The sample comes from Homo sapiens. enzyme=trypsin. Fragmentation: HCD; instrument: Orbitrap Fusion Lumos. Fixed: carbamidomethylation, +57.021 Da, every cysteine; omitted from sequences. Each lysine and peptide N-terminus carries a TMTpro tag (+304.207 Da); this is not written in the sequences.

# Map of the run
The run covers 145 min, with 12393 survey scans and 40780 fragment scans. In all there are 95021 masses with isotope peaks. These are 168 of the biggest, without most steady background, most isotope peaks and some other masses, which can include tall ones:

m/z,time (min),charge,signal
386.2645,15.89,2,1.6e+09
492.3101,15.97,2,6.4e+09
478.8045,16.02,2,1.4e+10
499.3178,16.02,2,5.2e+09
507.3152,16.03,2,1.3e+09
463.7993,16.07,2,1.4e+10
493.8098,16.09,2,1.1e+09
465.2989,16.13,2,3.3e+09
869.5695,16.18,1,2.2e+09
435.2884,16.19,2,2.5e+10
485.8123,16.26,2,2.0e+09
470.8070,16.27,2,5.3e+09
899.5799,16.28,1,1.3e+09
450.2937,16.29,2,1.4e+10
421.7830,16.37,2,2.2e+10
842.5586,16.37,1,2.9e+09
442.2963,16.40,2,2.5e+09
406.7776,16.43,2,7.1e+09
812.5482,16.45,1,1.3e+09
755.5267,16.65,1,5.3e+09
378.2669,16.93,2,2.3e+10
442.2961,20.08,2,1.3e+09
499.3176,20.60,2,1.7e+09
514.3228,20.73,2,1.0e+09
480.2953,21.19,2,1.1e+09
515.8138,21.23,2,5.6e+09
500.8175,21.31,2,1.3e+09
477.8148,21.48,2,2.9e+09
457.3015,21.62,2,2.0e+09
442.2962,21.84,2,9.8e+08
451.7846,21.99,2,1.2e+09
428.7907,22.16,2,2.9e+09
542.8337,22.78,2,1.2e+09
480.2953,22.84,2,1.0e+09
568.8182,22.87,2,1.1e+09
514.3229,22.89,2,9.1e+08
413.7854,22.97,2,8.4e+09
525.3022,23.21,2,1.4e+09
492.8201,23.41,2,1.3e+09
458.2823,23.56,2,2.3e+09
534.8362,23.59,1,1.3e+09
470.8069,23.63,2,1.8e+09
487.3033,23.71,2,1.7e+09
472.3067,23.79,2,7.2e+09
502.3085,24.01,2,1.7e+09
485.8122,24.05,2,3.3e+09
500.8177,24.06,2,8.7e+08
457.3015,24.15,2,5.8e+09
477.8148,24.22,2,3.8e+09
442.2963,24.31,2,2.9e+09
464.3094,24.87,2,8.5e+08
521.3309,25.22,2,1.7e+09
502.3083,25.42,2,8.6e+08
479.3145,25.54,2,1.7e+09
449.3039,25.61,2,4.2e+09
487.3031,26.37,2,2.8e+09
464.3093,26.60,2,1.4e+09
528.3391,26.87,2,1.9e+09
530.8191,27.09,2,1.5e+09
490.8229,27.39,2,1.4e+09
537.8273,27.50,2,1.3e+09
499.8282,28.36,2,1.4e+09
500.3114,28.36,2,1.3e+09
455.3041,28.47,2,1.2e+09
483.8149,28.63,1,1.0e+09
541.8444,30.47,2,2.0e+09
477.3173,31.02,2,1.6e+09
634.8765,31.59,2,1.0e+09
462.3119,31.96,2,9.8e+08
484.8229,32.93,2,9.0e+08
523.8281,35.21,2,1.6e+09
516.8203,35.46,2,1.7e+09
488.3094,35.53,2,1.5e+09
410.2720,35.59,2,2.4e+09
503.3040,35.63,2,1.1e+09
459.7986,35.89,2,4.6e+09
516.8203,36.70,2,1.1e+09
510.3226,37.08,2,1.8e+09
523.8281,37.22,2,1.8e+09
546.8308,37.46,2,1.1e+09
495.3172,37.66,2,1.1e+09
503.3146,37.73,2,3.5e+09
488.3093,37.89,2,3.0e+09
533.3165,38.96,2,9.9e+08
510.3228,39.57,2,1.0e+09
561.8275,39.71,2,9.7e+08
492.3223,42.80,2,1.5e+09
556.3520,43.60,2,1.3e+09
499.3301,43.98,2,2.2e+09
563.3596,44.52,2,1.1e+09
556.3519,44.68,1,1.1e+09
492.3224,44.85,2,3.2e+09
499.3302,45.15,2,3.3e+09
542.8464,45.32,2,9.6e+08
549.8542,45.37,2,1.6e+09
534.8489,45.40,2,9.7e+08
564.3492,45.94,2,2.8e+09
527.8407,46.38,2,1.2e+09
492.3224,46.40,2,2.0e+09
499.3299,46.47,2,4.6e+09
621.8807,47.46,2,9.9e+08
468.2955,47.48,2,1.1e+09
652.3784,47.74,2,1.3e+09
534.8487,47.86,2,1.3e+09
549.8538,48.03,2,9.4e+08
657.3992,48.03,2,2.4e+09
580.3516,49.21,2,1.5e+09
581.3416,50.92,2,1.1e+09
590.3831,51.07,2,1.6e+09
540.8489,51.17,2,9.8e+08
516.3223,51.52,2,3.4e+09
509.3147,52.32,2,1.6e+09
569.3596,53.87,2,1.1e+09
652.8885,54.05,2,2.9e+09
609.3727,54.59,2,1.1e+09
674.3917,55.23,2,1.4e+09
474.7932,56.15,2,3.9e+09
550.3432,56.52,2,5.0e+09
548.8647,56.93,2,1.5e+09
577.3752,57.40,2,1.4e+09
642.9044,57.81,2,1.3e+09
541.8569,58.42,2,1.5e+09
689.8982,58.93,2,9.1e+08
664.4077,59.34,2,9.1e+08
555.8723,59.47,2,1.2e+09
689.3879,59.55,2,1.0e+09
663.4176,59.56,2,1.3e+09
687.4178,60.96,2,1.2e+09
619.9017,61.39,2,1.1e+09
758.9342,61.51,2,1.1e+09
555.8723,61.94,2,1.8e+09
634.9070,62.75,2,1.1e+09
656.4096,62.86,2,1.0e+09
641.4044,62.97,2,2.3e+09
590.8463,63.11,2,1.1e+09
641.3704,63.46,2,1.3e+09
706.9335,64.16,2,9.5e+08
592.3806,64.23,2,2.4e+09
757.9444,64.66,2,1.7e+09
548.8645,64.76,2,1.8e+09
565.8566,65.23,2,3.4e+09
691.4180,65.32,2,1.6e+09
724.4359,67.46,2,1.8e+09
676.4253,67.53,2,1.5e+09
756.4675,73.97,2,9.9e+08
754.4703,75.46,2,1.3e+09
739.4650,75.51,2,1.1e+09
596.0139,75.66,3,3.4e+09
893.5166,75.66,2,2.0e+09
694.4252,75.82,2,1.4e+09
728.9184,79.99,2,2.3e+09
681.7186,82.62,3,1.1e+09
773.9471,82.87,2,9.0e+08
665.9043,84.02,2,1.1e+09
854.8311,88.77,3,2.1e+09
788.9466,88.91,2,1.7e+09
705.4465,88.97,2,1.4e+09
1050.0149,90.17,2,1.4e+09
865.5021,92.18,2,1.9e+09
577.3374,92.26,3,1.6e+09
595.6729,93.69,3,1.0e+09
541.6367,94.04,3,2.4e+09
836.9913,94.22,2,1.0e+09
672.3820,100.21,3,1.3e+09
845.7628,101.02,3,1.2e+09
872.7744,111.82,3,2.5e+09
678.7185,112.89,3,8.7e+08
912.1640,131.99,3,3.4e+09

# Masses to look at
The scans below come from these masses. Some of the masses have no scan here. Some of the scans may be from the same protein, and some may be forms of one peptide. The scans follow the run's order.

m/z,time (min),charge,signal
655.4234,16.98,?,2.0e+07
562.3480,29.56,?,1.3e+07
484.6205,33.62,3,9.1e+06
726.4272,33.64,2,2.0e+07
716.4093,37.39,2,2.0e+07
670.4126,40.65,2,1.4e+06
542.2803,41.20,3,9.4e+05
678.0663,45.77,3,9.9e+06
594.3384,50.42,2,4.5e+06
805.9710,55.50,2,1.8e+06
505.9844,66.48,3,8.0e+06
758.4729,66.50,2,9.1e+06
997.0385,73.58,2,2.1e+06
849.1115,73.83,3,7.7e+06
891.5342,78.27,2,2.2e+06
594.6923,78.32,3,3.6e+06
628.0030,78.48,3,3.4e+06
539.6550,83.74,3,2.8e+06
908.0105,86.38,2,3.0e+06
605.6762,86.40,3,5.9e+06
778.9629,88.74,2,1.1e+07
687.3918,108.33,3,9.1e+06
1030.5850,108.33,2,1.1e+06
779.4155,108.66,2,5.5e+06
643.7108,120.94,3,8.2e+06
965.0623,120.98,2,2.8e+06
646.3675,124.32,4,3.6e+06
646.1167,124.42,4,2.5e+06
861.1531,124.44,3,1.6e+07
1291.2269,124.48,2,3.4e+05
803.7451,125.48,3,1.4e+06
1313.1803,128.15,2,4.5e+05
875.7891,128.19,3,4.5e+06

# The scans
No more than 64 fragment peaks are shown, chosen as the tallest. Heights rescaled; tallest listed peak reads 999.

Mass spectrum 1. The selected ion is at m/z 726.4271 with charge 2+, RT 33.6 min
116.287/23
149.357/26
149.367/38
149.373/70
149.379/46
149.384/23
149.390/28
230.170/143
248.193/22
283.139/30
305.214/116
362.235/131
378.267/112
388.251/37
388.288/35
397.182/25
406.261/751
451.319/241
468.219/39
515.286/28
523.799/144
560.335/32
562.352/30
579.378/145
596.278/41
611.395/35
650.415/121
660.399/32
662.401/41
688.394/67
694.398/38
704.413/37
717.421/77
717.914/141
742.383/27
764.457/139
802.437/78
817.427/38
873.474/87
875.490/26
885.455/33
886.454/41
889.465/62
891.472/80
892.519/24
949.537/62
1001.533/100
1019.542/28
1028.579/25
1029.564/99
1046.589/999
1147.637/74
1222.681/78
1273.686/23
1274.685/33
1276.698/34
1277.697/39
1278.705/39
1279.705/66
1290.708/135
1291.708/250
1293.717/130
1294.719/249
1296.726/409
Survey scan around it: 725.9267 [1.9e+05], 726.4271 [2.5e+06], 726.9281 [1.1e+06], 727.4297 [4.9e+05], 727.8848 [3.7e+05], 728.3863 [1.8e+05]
Likeliest peptide: TPGQNAQK (99%)
Protein: Eukaryotic translation initiation factor 4 gamma 2 (EIF4G2, P78344)
Annotation: 283.139 PGQ internal; 305.214 intact tag; 378.267 a1; 397.182 PGQN internal; 406.261 b1; 451.319 y1; 468.219 PGQNA internal; 515.286 y7-17(2+); 523.799 y7(2+); 560.335 b3; 562.352 y2-17; 579.378 y2; 596.278 PGQNAQ internal; 650.415 y3; 660.399 a4; 688.394 b4; 717.421 parent-18(2+); 717.914 parent-17(2+); 764.457 y4; 802.437 b5; 873.474 b6; 875.490 y5-17; 892.519 y5; 949.537 y6; 1001.533 b7; 1029.564 y7-17; 1046.589 y7

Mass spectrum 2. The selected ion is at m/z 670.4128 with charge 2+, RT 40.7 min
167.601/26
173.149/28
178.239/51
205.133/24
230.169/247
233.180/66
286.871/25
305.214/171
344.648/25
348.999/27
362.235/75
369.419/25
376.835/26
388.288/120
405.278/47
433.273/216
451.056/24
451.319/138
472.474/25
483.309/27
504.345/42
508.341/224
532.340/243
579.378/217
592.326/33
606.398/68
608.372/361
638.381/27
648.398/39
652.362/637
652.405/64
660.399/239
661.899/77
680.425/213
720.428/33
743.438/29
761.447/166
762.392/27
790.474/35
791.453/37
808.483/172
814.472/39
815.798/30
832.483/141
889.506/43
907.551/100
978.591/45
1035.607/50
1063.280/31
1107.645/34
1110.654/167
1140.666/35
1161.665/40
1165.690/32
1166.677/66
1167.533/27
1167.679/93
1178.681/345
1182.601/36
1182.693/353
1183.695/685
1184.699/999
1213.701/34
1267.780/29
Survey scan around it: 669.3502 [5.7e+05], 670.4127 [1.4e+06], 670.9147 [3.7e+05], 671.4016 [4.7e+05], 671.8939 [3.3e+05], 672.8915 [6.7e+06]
Likeliest peptide: GAVQTAGK (99%)
Protein: 28S rRNA (cytosine(4447)-C(5))-methyltransferase (NOP2, P46087)
Annotation: 305.214 intact tag; 362.235 b1; 405.278 a2; 433.273 b2; 451.319 y1; 504.345 a3; 508.341 y2; 532.340 b3; 579.378 y3; 660.399 b4; 661.899 parent-17(2+); 680.425 y4; 743.438 b5-18; 761.447 b5; 790.474 y5-18; 791.453 y5-17; 808.483 y5; 814.472 b6-18; 832.483 b6; 889.506 b7; 907.551 y6; 978.591 y7

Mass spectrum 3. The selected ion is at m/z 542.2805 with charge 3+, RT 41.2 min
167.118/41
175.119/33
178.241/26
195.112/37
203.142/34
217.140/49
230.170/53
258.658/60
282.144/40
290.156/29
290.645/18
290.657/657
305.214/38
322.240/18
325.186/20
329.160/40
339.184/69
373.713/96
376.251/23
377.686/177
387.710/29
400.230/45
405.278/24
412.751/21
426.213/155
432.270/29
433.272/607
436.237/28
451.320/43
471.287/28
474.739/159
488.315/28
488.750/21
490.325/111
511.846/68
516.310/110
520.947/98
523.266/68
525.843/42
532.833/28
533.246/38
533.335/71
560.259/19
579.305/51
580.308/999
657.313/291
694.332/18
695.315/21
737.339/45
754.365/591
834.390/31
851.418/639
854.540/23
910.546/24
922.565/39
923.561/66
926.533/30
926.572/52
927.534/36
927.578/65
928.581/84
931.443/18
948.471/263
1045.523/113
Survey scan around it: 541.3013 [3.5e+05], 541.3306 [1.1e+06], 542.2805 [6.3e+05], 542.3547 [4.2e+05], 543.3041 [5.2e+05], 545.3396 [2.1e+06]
Likeliest peptide: QM[Oxidation]PPPPPCPAGR (99%)
Protein: Isoform 6 of SHC-transforming protein 1 (SHC1, P29353-6)
Annotation: 167.118 PP-28 internal; 175.119 y1; 195.112 PP internal; 305.214 intact tag; 329.160 y6(2+); 377.686 y7(2+); 400.230 y4; 405.278 a1; 426.213 y8(2+); 433.272 b1; 474.739 y9(2+); 516.310 b2-64; 520.947 parent-64(3+); 523.266 y10(2+); 560.259 y5; 580.308 b2; 657.313 y6; 737.339 y7-17; 754.365 y7; 834.390 y8-17; 851.418 y8; 931.443 y9-17; 948.471 y9; 1045.523 y10

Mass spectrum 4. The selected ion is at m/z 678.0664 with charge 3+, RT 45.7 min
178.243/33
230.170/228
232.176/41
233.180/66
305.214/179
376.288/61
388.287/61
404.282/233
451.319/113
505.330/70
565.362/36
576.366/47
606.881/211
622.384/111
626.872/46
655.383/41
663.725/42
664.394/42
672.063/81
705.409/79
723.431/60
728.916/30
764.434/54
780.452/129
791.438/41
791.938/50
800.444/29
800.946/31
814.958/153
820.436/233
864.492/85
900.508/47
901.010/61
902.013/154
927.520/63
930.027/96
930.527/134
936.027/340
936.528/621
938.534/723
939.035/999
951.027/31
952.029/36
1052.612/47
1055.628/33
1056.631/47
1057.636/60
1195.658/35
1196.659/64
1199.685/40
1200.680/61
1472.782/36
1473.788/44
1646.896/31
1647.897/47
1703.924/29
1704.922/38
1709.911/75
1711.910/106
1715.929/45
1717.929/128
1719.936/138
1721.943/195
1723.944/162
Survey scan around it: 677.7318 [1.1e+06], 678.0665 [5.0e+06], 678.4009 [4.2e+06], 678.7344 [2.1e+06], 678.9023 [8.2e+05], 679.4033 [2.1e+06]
Likeliest peptide: VTAEDKGTGNK (99%)
Protein: Endoplasmic reticulum chaperone BiP (HSPA5, P11021)
Annotation: 305.214 intact tag; 376.288 a1; 404.282 b1; 451.319 y1; 505.330 b2; 565.362 y2; 576.366 b3; 606.881 y6(2+); 622.384 y3; 626.872 b6(2+); 655.383 b7(2+); 664.394 y7(2+); 672.063 parent-18(3+); 705.409 b4; 723.431 y4; 728.916 y8(2+); 764.434 y9(2+); 780.452 y5; 791.438 b10(2+); 791.938 b10(2+) 13C; 814.958 y10(2+); 820.436 b5

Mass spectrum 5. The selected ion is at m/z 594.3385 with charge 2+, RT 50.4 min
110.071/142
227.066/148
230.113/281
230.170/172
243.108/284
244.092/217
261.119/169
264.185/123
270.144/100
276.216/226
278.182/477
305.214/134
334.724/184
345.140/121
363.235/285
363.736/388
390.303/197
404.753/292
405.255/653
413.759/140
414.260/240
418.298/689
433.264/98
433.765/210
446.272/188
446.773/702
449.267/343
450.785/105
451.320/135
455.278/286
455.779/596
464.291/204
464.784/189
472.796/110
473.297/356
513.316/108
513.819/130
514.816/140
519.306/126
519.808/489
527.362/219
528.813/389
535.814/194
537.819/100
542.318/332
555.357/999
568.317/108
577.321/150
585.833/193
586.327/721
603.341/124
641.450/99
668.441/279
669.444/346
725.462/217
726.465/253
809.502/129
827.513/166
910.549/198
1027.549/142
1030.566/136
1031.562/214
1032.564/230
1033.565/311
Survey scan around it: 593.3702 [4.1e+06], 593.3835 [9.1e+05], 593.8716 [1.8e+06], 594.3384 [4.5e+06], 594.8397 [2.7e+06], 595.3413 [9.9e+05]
Likeliest peptide: LHLGTTQN (98%)
Protein: Vacuolar protein sorting-associated protein 4B (VPS4B, O75351)
Annotation: 110.071 imm. H; 243.108 y2-18; 244.092 y2-17; 261.119 y2; 305.214 intact tag; 345.140 y3-17; 363.235 b4(2+); 390.303 a1; 404.753 b5-18(2+); 413.759 b5(2+); 418.298 b1; 455.278 b6-18(2+); 519.306 b7-18(2+); 527.362 a2; 555.357 b2; 668.441 b3; 725.462 b4

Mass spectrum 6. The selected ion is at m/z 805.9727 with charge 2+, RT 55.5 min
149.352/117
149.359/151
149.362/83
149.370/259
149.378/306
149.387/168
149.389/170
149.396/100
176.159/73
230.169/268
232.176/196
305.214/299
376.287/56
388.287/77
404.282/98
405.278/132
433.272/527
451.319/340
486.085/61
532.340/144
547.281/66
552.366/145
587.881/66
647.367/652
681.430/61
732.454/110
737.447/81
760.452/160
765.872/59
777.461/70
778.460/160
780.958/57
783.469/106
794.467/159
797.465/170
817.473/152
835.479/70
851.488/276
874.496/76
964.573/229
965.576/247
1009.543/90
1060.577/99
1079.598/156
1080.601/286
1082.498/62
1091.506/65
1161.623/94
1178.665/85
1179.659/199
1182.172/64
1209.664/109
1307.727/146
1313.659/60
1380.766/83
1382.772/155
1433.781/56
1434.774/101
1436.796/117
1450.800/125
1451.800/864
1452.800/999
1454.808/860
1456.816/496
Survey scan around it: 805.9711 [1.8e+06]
Likeliest peptide: QVDIGGGQTK (99%)
Protein: Endoplasmic reticulum chaperone BiP (HSPA5, P11021)
Annotation: 305.214 intact tag; 405.278 a1; 433.272 b1; 451.319 y1; 532.340 b2; 552.366 y2; 647.367 b3; 732.454 a4; 737.447 y4; 760.452 b4; 794.467 y5; 817.473 b5; 851.488 y6; 874.496 b6; 964.573 y7; 965.576 y7 13C; 1079.598 y8; 1178.665 y9

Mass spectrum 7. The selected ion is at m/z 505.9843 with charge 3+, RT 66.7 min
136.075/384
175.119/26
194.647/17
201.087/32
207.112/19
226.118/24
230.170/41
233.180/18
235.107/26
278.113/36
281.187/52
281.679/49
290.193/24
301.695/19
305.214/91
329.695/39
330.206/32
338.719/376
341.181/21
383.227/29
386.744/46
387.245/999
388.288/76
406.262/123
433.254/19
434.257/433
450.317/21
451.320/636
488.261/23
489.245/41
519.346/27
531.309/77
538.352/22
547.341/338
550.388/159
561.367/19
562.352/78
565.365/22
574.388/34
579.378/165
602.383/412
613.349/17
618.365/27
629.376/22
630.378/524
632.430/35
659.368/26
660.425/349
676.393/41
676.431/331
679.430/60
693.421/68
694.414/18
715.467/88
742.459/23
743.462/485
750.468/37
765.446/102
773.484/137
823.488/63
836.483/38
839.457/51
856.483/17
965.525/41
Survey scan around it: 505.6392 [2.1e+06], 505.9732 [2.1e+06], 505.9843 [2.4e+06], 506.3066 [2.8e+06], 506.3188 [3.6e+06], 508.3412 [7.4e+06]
Likeliest peptide: EPVLPPQK (99%)
Protein: NADH dehydrogenase [ubiquinone] 1 beta subcomplex subunit 6 (NDUFB6, O95139)
Annotation: 226.118 PQ internal; 281.679 y2-17(2+); 290.193 y2(2+); 305.214 intact tag; 330.206 y3-17(2+); 338.719 y3(2+); 387.245 y4(2+); 406.262 a1; 434.257 b1; 451.320 y1; 531.309 b2; 561.367 y2-18; 562.352 y2-17; 579.378 y2; 602.383 a3; 630.378 b3; 676.431 y3; 715.467 a4; 743.462 b4; 773.484 y4

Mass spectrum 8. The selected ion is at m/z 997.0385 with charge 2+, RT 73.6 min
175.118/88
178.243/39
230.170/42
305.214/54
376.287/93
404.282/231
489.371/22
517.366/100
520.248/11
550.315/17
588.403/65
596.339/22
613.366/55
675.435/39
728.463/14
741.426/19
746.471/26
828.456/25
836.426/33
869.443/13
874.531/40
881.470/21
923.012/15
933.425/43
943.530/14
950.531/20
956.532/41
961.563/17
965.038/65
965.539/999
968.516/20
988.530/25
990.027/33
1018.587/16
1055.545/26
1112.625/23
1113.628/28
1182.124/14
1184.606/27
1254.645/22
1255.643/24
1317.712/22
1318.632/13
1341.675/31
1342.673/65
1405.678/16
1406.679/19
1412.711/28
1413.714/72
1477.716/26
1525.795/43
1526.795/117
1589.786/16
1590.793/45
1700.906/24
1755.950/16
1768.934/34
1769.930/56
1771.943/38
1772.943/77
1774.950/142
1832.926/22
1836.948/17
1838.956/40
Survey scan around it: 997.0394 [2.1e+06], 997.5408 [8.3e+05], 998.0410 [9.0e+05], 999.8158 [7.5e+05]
Likeliest peptide: VIASAQSGM[Oxidation]SQPLLDR (99%)
Protein: Ephrin type-B receptor 3 (EPHB3, P54753)
Annotation: 175.118 y1; 305.214 intact tag; 376.287 a1; 404.282 b1; 489.371 a2; 517.366 b2; 588.403 b3; 596.339 y5-17; 613.366 y5; 675.435 b4; 728.463 b5-18; 741.426 y6; 746.471 b5; 828.456 y7; 874.531 b6; 961.563 b7; 965.038 parent-64(2+); 968.516 y9-64; 988.530 parent-17(2+); 1018.587 b8; 1055.545 y10-64; 1254.645 y12-64; 1255.643 y12-64 13C; 1318.632 y12; 1341.675 y13-64; 1405.678 y13; 1406.679 y13 13C; 1412.711 y14-64; 1525.795 y15-64; 1589.786 y15

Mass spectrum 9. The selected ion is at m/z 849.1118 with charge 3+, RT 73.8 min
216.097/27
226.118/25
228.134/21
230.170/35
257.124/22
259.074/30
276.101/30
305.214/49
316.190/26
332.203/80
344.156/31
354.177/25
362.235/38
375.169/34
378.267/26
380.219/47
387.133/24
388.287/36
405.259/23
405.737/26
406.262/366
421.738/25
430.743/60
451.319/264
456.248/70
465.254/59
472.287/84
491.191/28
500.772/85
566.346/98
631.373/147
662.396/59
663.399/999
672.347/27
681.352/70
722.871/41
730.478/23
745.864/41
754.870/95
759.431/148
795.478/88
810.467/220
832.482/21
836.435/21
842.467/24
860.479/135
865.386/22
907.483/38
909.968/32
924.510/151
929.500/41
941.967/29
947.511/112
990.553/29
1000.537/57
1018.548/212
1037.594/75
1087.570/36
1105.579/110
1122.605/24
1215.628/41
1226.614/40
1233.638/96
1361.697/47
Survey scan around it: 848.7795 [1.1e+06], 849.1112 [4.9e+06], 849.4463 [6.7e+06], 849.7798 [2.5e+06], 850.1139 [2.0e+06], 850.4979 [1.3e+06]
Likeliest peptide: TPQQTSASQQM[Oxidation]LNFPDK (99%)
Protein: SWI/SNF complex subunit SMARCC2 (SMARCC2, Q8TAQ2)
Annotation: 216.097 SQ internal; 226.118 PQ internal; 228.134 LN internal; 257.124 QQ internal; 276.101 QM[Oxidation] internal; 305.214 intact tag; 332.203 y3(2+); 344.156 SQQ internal; 354.177 PQQ internal; 375.169 M[Oxidation]LN internal; 378.267 a1; 405.737 y4(2+); 406.262 b1; 451.319 y1; 491.191 SQQM[Oxidation] internal; 566.346 y2; 631.373 b3; 663.399 y3; 759.431 b4; 810.467 y4; 832.482 a5; 842.467 b5-18; 860.479 b5; 907.483 y5-17; 924.510 y5; 929.500 b6-18; 947.511 b6; 990.553 a7; 1000.537 b7-18; 1018.548 b7; 1037.594 y6; 1087.570 b8-18; 1105.579 b8; 1215.628 b9-18; 1233.638 b9; 1361.697 b10

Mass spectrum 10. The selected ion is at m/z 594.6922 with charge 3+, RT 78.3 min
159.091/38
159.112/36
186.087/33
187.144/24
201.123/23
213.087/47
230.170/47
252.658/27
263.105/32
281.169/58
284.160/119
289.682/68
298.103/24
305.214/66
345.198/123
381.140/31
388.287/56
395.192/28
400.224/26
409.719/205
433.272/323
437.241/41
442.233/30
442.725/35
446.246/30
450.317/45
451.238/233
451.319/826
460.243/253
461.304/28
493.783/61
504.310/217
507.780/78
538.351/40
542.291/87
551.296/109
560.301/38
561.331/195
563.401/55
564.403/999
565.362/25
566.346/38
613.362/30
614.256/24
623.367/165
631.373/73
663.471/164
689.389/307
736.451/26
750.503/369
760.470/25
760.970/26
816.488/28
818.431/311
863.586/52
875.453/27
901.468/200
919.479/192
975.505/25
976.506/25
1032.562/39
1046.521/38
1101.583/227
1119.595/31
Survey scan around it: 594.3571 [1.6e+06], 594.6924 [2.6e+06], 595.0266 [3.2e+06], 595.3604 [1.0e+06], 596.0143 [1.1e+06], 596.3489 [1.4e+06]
Likeliest peptide: QAGQETLSVLK (99%)
Protein: Methyltransferase HEMK2 (HEMK2, Q9Y5N5)
Annotation: 186.087 GQ internal; 201.123 LS internal; 305.214 intact tag; 433.272 b1; 451.319 y1; 504.310 b2; 561.331 b3; 564.403 y2; 631.373 y9-17(2+); 663.471 y3; 689.389 b4; 750.503 y4; 818.431 b5; 863.586 y5; 901.468 b6-18; 919.479 b6; 1032.562 b7; 1101.583 b8-18; 1119.595 b8

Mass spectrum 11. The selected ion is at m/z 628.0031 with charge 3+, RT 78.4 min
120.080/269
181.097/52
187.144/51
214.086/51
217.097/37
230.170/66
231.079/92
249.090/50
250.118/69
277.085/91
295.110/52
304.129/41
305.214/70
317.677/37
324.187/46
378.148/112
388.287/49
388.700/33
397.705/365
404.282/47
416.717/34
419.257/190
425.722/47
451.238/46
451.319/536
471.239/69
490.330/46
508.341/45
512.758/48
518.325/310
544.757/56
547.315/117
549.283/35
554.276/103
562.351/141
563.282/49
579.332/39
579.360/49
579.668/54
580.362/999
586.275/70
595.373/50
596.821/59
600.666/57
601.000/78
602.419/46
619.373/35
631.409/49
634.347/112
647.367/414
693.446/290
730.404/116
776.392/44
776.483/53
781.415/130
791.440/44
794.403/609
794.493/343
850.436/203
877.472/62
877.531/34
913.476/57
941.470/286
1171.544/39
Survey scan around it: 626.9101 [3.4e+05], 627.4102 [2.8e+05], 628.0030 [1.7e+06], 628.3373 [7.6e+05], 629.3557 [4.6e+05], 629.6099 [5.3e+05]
Likeliest peptide: NVEM[Oxidation]FM[Oxidation]TIEK (99%)
Protein: SWI/SNF complex subunit SMARCC2 (SMARCC2, Q8TAQ2)
Annotation: 120.080 imm. F; 231.079 M[Oxidation]T-18 internal; 249.090 M[Oxidation]T internal; 277.085 EM[Oxidation] internal; 295.110 M[Oxidation]F internal; 305.214 intact tag; 419.257 b1; 451.319 y1; 490.330 a2; 518.325 b2; 562.351 y2-18; 580.362 y2; 619.373 a3; 647.367 b3; 693.446 y3; 730.404 b4-64; 776.392 b4-18; 776.483 y4-18; 794.403 b4; 794.493 y4; 877.472 b5-64; 877.531 y5-64; 913.476 a5; 941.470 b5; 1171.544 b7-18

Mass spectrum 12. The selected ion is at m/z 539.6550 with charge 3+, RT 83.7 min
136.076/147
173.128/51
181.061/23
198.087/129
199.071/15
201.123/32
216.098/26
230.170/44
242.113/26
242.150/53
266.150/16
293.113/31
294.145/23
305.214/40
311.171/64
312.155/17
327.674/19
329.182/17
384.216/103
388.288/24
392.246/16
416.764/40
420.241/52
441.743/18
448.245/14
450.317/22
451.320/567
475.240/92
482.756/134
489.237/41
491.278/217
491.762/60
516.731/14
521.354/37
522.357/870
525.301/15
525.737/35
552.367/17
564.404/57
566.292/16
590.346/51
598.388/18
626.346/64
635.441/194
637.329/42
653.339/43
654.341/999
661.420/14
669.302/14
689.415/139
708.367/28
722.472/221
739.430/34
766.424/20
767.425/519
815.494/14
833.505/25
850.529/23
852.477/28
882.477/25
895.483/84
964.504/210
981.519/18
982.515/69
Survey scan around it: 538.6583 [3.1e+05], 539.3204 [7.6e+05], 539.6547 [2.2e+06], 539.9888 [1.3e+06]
Likeliest peptide: DAYLQSLAK (99%)
Protein: Surfeit locus protein 6 (SURF6, O75683)
Annotation: 136.076 imm. Y; 173.128 SL-28 internal; 198.087 QS-18 internal; 201.123 SL internal; 216.098 QS internal; 242.150 LQ internal; 305.214 intact tag; 311.171 LQS-18 internal; 329.182 LQS internal; 392.246 a1; 416.764 y5-18(2+); 420.241 b1; 451.320 y1; 491.278 b2; 522.357 y2; 626.346 a3; 635.441 y3; 654.341 b3; 722.472 y4; 739.430 a4; 767.425 b4; 833.505 y5-17; 850.529 y5; 895.483 b5; 964.504 b6-18; 982.515 b6

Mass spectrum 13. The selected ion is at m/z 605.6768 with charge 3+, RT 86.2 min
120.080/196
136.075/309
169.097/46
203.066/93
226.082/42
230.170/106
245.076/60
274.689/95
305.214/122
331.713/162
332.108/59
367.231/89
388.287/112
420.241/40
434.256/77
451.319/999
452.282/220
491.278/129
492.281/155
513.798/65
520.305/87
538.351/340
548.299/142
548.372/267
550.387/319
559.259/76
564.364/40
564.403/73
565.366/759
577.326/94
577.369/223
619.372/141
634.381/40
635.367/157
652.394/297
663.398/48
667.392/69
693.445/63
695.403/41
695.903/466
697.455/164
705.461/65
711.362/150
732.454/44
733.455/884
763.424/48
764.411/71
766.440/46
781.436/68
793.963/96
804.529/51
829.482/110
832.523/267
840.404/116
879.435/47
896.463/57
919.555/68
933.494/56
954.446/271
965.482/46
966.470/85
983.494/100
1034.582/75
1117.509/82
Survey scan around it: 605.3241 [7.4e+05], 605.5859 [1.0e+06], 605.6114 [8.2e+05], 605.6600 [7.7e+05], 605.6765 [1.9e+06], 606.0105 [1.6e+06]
Likeliest peptide: FLPAVSDENSK (99%)
Protein: 28S rRNA (cytosine(4447)-C(5))-methyltransferase (NOP2, P46087)
Annotation: 120.080 imm. F; 169.097 PA internal; 203.066 SD internal; 245.076 DE internal; 305.214 intact tag; 332.108 SDE internal; 451.319 y1; 452.282 b1; 538.351 y2; 565.366 b2; 634.381 y3-18; 635.367 y3-17; 652.394 y3; 705.461 a4; 733.455 b4; 763.424 y4-18; 764.411 y4-17; 781.436 y4; 804.529 a5; 832.523 b5; 879.435 y5-17; 896.463 y5; 919.555 b6; 965.482 y6-18; 966.470 y6-17; 983.494 y6; 1034.582 b7

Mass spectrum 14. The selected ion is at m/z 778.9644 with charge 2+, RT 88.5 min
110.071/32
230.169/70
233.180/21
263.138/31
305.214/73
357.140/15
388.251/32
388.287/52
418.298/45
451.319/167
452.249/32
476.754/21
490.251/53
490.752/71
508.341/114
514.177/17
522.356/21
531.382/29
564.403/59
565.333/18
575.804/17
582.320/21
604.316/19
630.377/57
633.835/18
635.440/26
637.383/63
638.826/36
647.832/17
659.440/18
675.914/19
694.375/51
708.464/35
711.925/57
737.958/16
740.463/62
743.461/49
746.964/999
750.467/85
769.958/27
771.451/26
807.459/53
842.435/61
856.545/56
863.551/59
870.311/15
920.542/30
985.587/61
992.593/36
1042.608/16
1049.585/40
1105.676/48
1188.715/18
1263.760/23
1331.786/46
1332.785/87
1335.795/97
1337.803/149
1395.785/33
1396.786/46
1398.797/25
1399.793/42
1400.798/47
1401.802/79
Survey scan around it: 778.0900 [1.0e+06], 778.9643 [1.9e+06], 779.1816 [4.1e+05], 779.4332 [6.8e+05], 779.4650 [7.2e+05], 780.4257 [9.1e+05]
Likeliest peptide: M[Oxidation]LEILEGK (99%)
Protein: Eukaryotic translation initiation factor 4 gamma 2 (EIF4G2, P78344)
Annotation: 305.214 intact tag; 451.319 y1; 452.249 b1; 508.341 y2; 565.333 b2; 630.377 b3-64; 637.383 y3; 694.375 b3; 743.461 b4-64; 746.964 parent-64(2+); 750.467 y4; 769.958 parent-18(2+); 807.459 b4; 856.545 b5-64; 863.551 y5; 920.542 b5; 985.587 b6-64; 992.593 y6; 1042.608 b7-64; 1049.585 b6; 1105.676 y7

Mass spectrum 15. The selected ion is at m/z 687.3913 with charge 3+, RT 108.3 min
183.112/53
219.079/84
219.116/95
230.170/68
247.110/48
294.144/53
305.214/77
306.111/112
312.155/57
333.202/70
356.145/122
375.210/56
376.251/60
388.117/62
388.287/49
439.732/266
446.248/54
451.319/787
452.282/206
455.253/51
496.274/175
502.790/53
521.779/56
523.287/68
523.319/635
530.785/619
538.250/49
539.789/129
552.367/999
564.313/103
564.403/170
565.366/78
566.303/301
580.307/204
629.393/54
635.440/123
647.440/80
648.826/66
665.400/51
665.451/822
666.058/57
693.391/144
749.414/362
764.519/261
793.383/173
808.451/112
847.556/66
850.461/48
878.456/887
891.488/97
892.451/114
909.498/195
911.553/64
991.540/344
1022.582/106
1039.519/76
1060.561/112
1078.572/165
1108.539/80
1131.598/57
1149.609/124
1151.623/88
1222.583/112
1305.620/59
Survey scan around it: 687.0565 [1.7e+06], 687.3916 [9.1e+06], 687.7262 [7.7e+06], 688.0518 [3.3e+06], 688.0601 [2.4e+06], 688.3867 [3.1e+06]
Likeliest peptide: FAPEEISAM[Oxidation]VLTK (99%)
Protein: Endoplasmic reticulum chaperone BiP (HSPA5, P11021)
Annotation: 219.079 AM[Oxidation] internal; 219.116 M[Oxidation]V-28 internal; 247.110 M[Oxidation]V internal; 305.214 intact tag; 306.111 SAM[Oxidation] internal; 356.145 PEE internal; 451.319 y1; 452.282 b1; 523.319 b2; 552.367 y2; 647.440 y3-18; 665.451 y3; 666.058 parent-64(3+); 749.414 b4; 764.519 y4; 847.556 y5-64; 850.461 a5; 878.456 b5; 911.553 y5; 991.540 b6; 1060.561 b7-18; 1078.572 b7; 1131.598 b8-18; 1149.609 b8

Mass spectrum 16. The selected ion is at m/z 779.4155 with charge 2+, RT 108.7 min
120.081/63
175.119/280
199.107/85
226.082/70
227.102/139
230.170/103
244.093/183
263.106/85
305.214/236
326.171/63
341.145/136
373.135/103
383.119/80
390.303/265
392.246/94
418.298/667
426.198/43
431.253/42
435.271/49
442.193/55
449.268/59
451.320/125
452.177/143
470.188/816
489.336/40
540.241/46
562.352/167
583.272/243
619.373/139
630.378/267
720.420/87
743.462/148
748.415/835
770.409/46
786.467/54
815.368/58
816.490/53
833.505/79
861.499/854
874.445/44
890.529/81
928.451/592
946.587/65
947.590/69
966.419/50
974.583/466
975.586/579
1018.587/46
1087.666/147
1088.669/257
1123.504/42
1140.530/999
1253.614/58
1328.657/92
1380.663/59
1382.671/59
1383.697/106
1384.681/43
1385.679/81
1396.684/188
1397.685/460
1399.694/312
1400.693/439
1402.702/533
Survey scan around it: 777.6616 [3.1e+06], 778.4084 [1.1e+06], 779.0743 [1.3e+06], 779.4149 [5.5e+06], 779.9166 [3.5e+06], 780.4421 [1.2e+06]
Likeliest peptide: LPDIFQSYDR (99%)
Protein: Protein FAM91A1 (FAM91A1, Q658Y4) (or a close relative)
Annotation: 120.081 imm. F; 175.119 y1; 305.214 intact tag; 326.171 PDI internal; 390.303 a1; 418.298 b1; 540.241 y4; 630.378 b3; 743.462 b4; 770.409 parent-18(2+); 815.368 y6; 890.529 b5; 928.451 y7; 1018.587 b6; 1123.504 y9-17; 1140.530 y9

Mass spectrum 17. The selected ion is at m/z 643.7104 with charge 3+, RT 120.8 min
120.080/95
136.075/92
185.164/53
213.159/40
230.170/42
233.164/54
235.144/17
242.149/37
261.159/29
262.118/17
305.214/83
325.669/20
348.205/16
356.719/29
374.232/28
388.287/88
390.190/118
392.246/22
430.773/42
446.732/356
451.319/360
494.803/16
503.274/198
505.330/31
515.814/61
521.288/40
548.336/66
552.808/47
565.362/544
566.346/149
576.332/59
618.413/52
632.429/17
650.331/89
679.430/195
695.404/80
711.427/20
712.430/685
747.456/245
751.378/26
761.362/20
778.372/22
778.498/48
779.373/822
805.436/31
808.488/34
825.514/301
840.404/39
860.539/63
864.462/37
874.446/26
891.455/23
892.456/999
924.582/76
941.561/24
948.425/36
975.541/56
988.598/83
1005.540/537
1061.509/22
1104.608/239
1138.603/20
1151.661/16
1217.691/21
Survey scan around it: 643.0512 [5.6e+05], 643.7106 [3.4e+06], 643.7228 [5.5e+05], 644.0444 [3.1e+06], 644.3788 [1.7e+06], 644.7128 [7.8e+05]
Likeliest peptide: SEEELLVIFNK (99%)
Protein: Cell growth-regulating nucleolar protein (LYAR, Q9NX58)
Annotation: 120.080 imm. F; 185.164 LV-28 internal; 213.159 LV internal; 233.164 IF-28 internal; 261.159 IF internal; 262.118 FN internal; 305.214 intact tag; 348.205 y3-17(2+); 356.719 y3(2+); 392.246 b1; 451.319 y1; 503.274 b2-18; 521.288 b2; 548.336 y2-17; 565.362 y2; 650.331 b3; 695.404 y3-17; 712.430 y3; 751.378 a4; 761.362 b4-18; 779.373 b4; 808.488 y4-17; 825.514 y4; 864.462 a5; 874.446 b5-18; 892.456 b5; 924.582 y5; 1005.540 b6; 1104.608 b7; 1217.691 b8
Likely interfering peptide: TVLELQYVLDK/3 at m/z 643.72, with 505.330 b2; 566.346 y2; 618.413 b3; 679.430 y3; 747.456 b4; 778.498 y4; 860.539 b5; 941.561 y5; 988.598 b6; 1151.661 b7

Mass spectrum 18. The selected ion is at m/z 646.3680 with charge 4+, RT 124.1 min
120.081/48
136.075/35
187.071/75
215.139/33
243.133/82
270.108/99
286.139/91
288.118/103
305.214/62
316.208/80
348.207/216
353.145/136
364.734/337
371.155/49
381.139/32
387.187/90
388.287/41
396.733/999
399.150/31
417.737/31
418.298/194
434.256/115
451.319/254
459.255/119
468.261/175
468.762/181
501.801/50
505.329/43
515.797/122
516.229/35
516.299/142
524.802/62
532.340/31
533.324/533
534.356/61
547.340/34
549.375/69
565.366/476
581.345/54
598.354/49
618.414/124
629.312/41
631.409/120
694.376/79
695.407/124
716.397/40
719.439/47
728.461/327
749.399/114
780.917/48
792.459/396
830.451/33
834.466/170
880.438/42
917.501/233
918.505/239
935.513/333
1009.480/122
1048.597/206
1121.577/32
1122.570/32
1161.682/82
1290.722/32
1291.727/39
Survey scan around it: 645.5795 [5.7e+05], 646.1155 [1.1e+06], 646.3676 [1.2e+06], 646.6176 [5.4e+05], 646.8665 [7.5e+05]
Likeliest peptide: IFPGDTILETGEVIPPM[Oxidation]K isolated at M+1 (99%)
Protein: NADH dehydrogenase [ubiquinone] 1 beta subcomplex subunit 6 (NDUFB6, O95139)
Annotation: 120.081 imm. F; 187.071 GE internal; 215.139 TI internal; 243.133 LE internal; 270.108 PGD internal; 286.139 GEV internal; 288.118 ETG internal; 305.214 intact tag; 316.208 y3-64(2+); 348.207 y3(2+); 364.734 y4-64(2+); 371.155 PGDT internal; 387.187 GDTI internal; 396.733 y4(2+); 418.298 b1; 451.319 y1; 534.356 y2-64; 565.366 b2; 598.354 y2; 631.409 y3-64; 695.407 y3; 719.439 b4; 728.461 y4-64; 792.459 y4; 834.466 b5; 917.501 b6-18; 918.505 b6-18 13C; 935.513 b6; 1048.597 b7; 1161.682 b8; 1290.722 b9; 1291.727 y9

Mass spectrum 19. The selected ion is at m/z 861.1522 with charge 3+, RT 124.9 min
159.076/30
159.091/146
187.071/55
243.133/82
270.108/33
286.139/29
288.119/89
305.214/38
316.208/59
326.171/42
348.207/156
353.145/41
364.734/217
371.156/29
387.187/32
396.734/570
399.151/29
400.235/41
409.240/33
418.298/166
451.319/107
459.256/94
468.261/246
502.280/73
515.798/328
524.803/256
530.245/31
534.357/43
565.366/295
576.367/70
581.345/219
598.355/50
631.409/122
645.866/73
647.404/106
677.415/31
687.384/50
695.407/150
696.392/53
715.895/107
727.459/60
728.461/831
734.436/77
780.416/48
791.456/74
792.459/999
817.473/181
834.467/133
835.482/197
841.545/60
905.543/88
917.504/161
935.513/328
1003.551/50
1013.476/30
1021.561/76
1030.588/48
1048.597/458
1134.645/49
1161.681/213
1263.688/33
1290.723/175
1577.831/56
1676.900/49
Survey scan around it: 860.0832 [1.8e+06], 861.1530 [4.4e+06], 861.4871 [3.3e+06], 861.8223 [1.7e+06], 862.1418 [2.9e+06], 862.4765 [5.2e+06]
Likeliest peptide: IFPGDTILETGEVIPPM[Oxidation]K (99%)
Protein: NADH dehydrogenase [ubiquinone] 1 beta subcomplex subunit 6 (NDUFB6, O95139)
Annotation: 159.076 TG internal; 187.071 GE internal; 243.133 LE internal; 270.108 PGD internal; 286.139 GEV internal; 288.119 ETG internal; 305.214 intact tag; 316.208 y3-64(2+); 348.207 y3(2+); 364.734 y4-64(2+); 371.156 PGDT internal; 387.187 GDTI internal; 396.734 y4(2+); 418.298 b1; 451.319 y1; 534.357 y2-64; 565.366 b2; 598.355 y2; 631.409 y3-64; 695.407 y3; 728.461 y4-64; 792.459 y4; 834.467 b5; 841.545 y5-64; 905.543 y5; 917.504 b6-18; 935.513 b6; 1030.588 b7-18; 1048.597 b7; 1161.681 b8; 1290.723 b9; 1577.831 b12; 1676.900 b13

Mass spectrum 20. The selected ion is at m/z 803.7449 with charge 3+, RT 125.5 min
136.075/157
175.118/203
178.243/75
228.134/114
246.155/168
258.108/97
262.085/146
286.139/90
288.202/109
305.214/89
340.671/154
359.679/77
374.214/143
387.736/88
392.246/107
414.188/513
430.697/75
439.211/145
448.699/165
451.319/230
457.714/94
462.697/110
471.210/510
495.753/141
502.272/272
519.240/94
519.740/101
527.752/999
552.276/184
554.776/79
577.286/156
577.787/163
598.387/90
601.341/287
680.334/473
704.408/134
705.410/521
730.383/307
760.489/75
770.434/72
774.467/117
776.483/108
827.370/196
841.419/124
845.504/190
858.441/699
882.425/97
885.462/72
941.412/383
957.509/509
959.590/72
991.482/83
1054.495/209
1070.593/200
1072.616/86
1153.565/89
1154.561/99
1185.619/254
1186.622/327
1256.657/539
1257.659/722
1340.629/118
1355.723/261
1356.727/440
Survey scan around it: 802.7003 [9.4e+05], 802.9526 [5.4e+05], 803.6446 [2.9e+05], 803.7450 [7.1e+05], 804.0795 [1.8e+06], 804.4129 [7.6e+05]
Likeliest peptide: SCQM[Oxidation]NLVADLVQEVQQAR (99%)
Protein: FAS-associated death domain protein (FADD, Q13158)
Annotation: 175.118 y1; 228.134 NL internal; 246.155 y2; 258.108 QE internal; 262.085 M[Oxidation]N internal; 286.139 VAD internal; 305.214 intact tag; 374.214 y3; 392.246 b1; 502.272 y4; 552.276 b2; 601.341 y5; 680.334 b3; 730.383 y6; 827.370 b4; 841.419 y7-17; 858.441 y7; 941.412 b5; 957.509 y8; 1054.495 b6; 1070.593 y9; 1153.565 b7; 1154.561 b7 13C; 1185.619 y10; 1186.622 y10 13C; 1256.657 y11; 1257.659 y11 13C; 1355.723 y12

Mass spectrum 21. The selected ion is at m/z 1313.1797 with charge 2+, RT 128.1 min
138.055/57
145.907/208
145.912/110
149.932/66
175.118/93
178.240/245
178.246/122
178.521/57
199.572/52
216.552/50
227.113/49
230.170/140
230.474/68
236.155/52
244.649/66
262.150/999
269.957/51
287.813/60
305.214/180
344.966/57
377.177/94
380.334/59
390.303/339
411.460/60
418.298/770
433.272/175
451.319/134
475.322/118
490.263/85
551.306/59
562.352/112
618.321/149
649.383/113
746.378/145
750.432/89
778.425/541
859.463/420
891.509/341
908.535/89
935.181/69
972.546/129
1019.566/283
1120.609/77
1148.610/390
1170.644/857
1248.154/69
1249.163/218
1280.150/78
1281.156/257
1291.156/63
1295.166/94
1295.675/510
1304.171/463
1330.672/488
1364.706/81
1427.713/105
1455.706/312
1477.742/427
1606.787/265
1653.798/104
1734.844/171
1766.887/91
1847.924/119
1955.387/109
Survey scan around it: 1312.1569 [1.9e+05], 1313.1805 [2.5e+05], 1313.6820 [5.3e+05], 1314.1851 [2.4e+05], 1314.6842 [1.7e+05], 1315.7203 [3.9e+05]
Likeliest peptide: IGSSELQEFCPTILQQLDSR (99%)
Protein: Metal cation symporter ZIP14 (SLC39A14, Q15043)
Annotation: 175.118 y1; 262.150 y2; 305.214 intact tag; 377.177 y3; 390.303 a1; 418.298 b1; 475.322 b2; 490.263 y4; 562.352 b3; 618.321 y5; 649.383 b4; 746.378 y6; 750.432 a5; 778.425 b5; 859.463 y7; 891.509 b6; 972.546 y8; 1019.566 b7; 1120.609 a8; 1148.610 b8; 1170.644 y10; 1295.675 b9; 1304.171 parent-18(2+); 1330.672 y11; 1427.713 a10; 1455.706 b10; 1477.742 y12; 1606.787 y13; 1653.798 b12; 1734.844 y14; 1766.887 b13; 1847.924 y15

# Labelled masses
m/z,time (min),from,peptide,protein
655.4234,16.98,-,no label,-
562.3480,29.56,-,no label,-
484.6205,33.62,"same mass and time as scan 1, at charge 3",TPGQNAQK,EIF4G2
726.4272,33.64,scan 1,TPGQNAQK,EIF4G2
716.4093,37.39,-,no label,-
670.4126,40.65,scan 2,GAVQTAGK,NOP2
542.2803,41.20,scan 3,QM[Oxidation]PPPPPCPAGR,SHC1
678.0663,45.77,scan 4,VTAEDKGTGNK,HSPA5
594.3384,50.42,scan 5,LHLGTTQN,VPS4B
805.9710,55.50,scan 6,QVDIGGGQTK,HSPA5
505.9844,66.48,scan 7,EPVLPPQK,NDUFB6
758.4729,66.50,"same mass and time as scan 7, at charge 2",EPVLPPQK,NDUFB6
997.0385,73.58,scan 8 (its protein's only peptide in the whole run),VIASAQSGM[Oxidation]SQPLLDR,EPHB3 (rests on one peptide)
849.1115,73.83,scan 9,TPQQTSASQQM[Oxidation]LNFPDK,SMARCC2
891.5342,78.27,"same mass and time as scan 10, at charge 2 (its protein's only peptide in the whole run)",QAGQETLSVLK,HEMK2 (rests on one peptide)
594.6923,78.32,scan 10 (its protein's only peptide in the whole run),QAGQETLSVLK,HEMK2 (rests on one peptide)
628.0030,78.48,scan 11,NVEM[Oxidation]FM[Oxidation]TIEK,SMARCC2
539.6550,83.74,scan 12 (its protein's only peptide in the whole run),DAYLQSLAK,SURF6 (rests on one peptide)
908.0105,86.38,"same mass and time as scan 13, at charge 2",FLPAVSDENSK,NOP2
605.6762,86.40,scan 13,FLPAVSDENSK,NOP2
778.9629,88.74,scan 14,M[Oxidation]LEILEGK,EIF4G2
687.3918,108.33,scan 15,FAPEEISAM[Oxidation]VLTK,HSPA5
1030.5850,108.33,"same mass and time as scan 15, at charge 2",FAPEEISAM[Oxidation]VLTK,HSPA5
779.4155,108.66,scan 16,LPDIFQSYDR,FAM91A1 (or a close relative)
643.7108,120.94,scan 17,SEEELLVIFNK,LYAR
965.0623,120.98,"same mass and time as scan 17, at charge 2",SEEELLVIFNK,LYAR
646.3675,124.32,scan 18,IFPGDTILETGEVIPPM[Oxidation]K isolated at M+1,NDUFB6
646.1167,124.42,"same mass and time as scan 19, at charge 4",IFPGDTILETGEVIPPM[Oxidation]K,NDUFB6
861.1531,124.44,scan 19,IFPGDTILETGEVIPPM[Oxidation]K,NDUFB6
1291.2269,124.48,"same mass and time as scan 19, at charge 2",IFPGDTILETGEVIPPM[Oxidation]K,NDUFB6
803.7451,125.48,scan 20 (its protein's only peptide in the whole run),SCQM[Oxidation]NLVADLVQEVQQAR,FADD (rests on one peptide)
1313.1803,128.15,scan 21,IGSSELQEFCPTILQQLDSR,SLC39A14
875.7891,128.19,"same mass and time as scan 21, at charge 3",IGSSELQEFCPTILQQLDSR,SLC39A14

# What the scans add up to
- Scans 1 and 14: 2 peptides of Eukaryotic translation initiation factor 4 gamma 2 (EIF4G2, P78344). These scans cover residues 42-49 and 715-722 of its 907 residues.
- Scans 2 and 13: 2 peptides of 28S rRNA (cytosine(4447)-C(5))-methyltransferase (NOP2, P46087). These scans cover residues 31-41 and 84-91 of its 812 residues.
- Scans 4, 6 and 15: 3 peptides of Endoplasmic reticulum chaperone BiP (HSPA5, P11021). These scans cover residues 129-138, 140-152 and 511-521 of its 654 residues.
- Scans 7, 18 and 19: 2 peptides of NADH dehydrogenase [ubiquinone] 1 beta subcomplex subunit 6 (NDUFB6, O95139). These scans cover residues 32-39 and 104-121 of its 128 residues.
- Scans 9 and 11: 2 peptides of SWI/SNF complex subunit SMARCC2 (SMARCC2, Q8TAQ2). These scans cover residues 120-129 and 548-564 of its 1214 residues.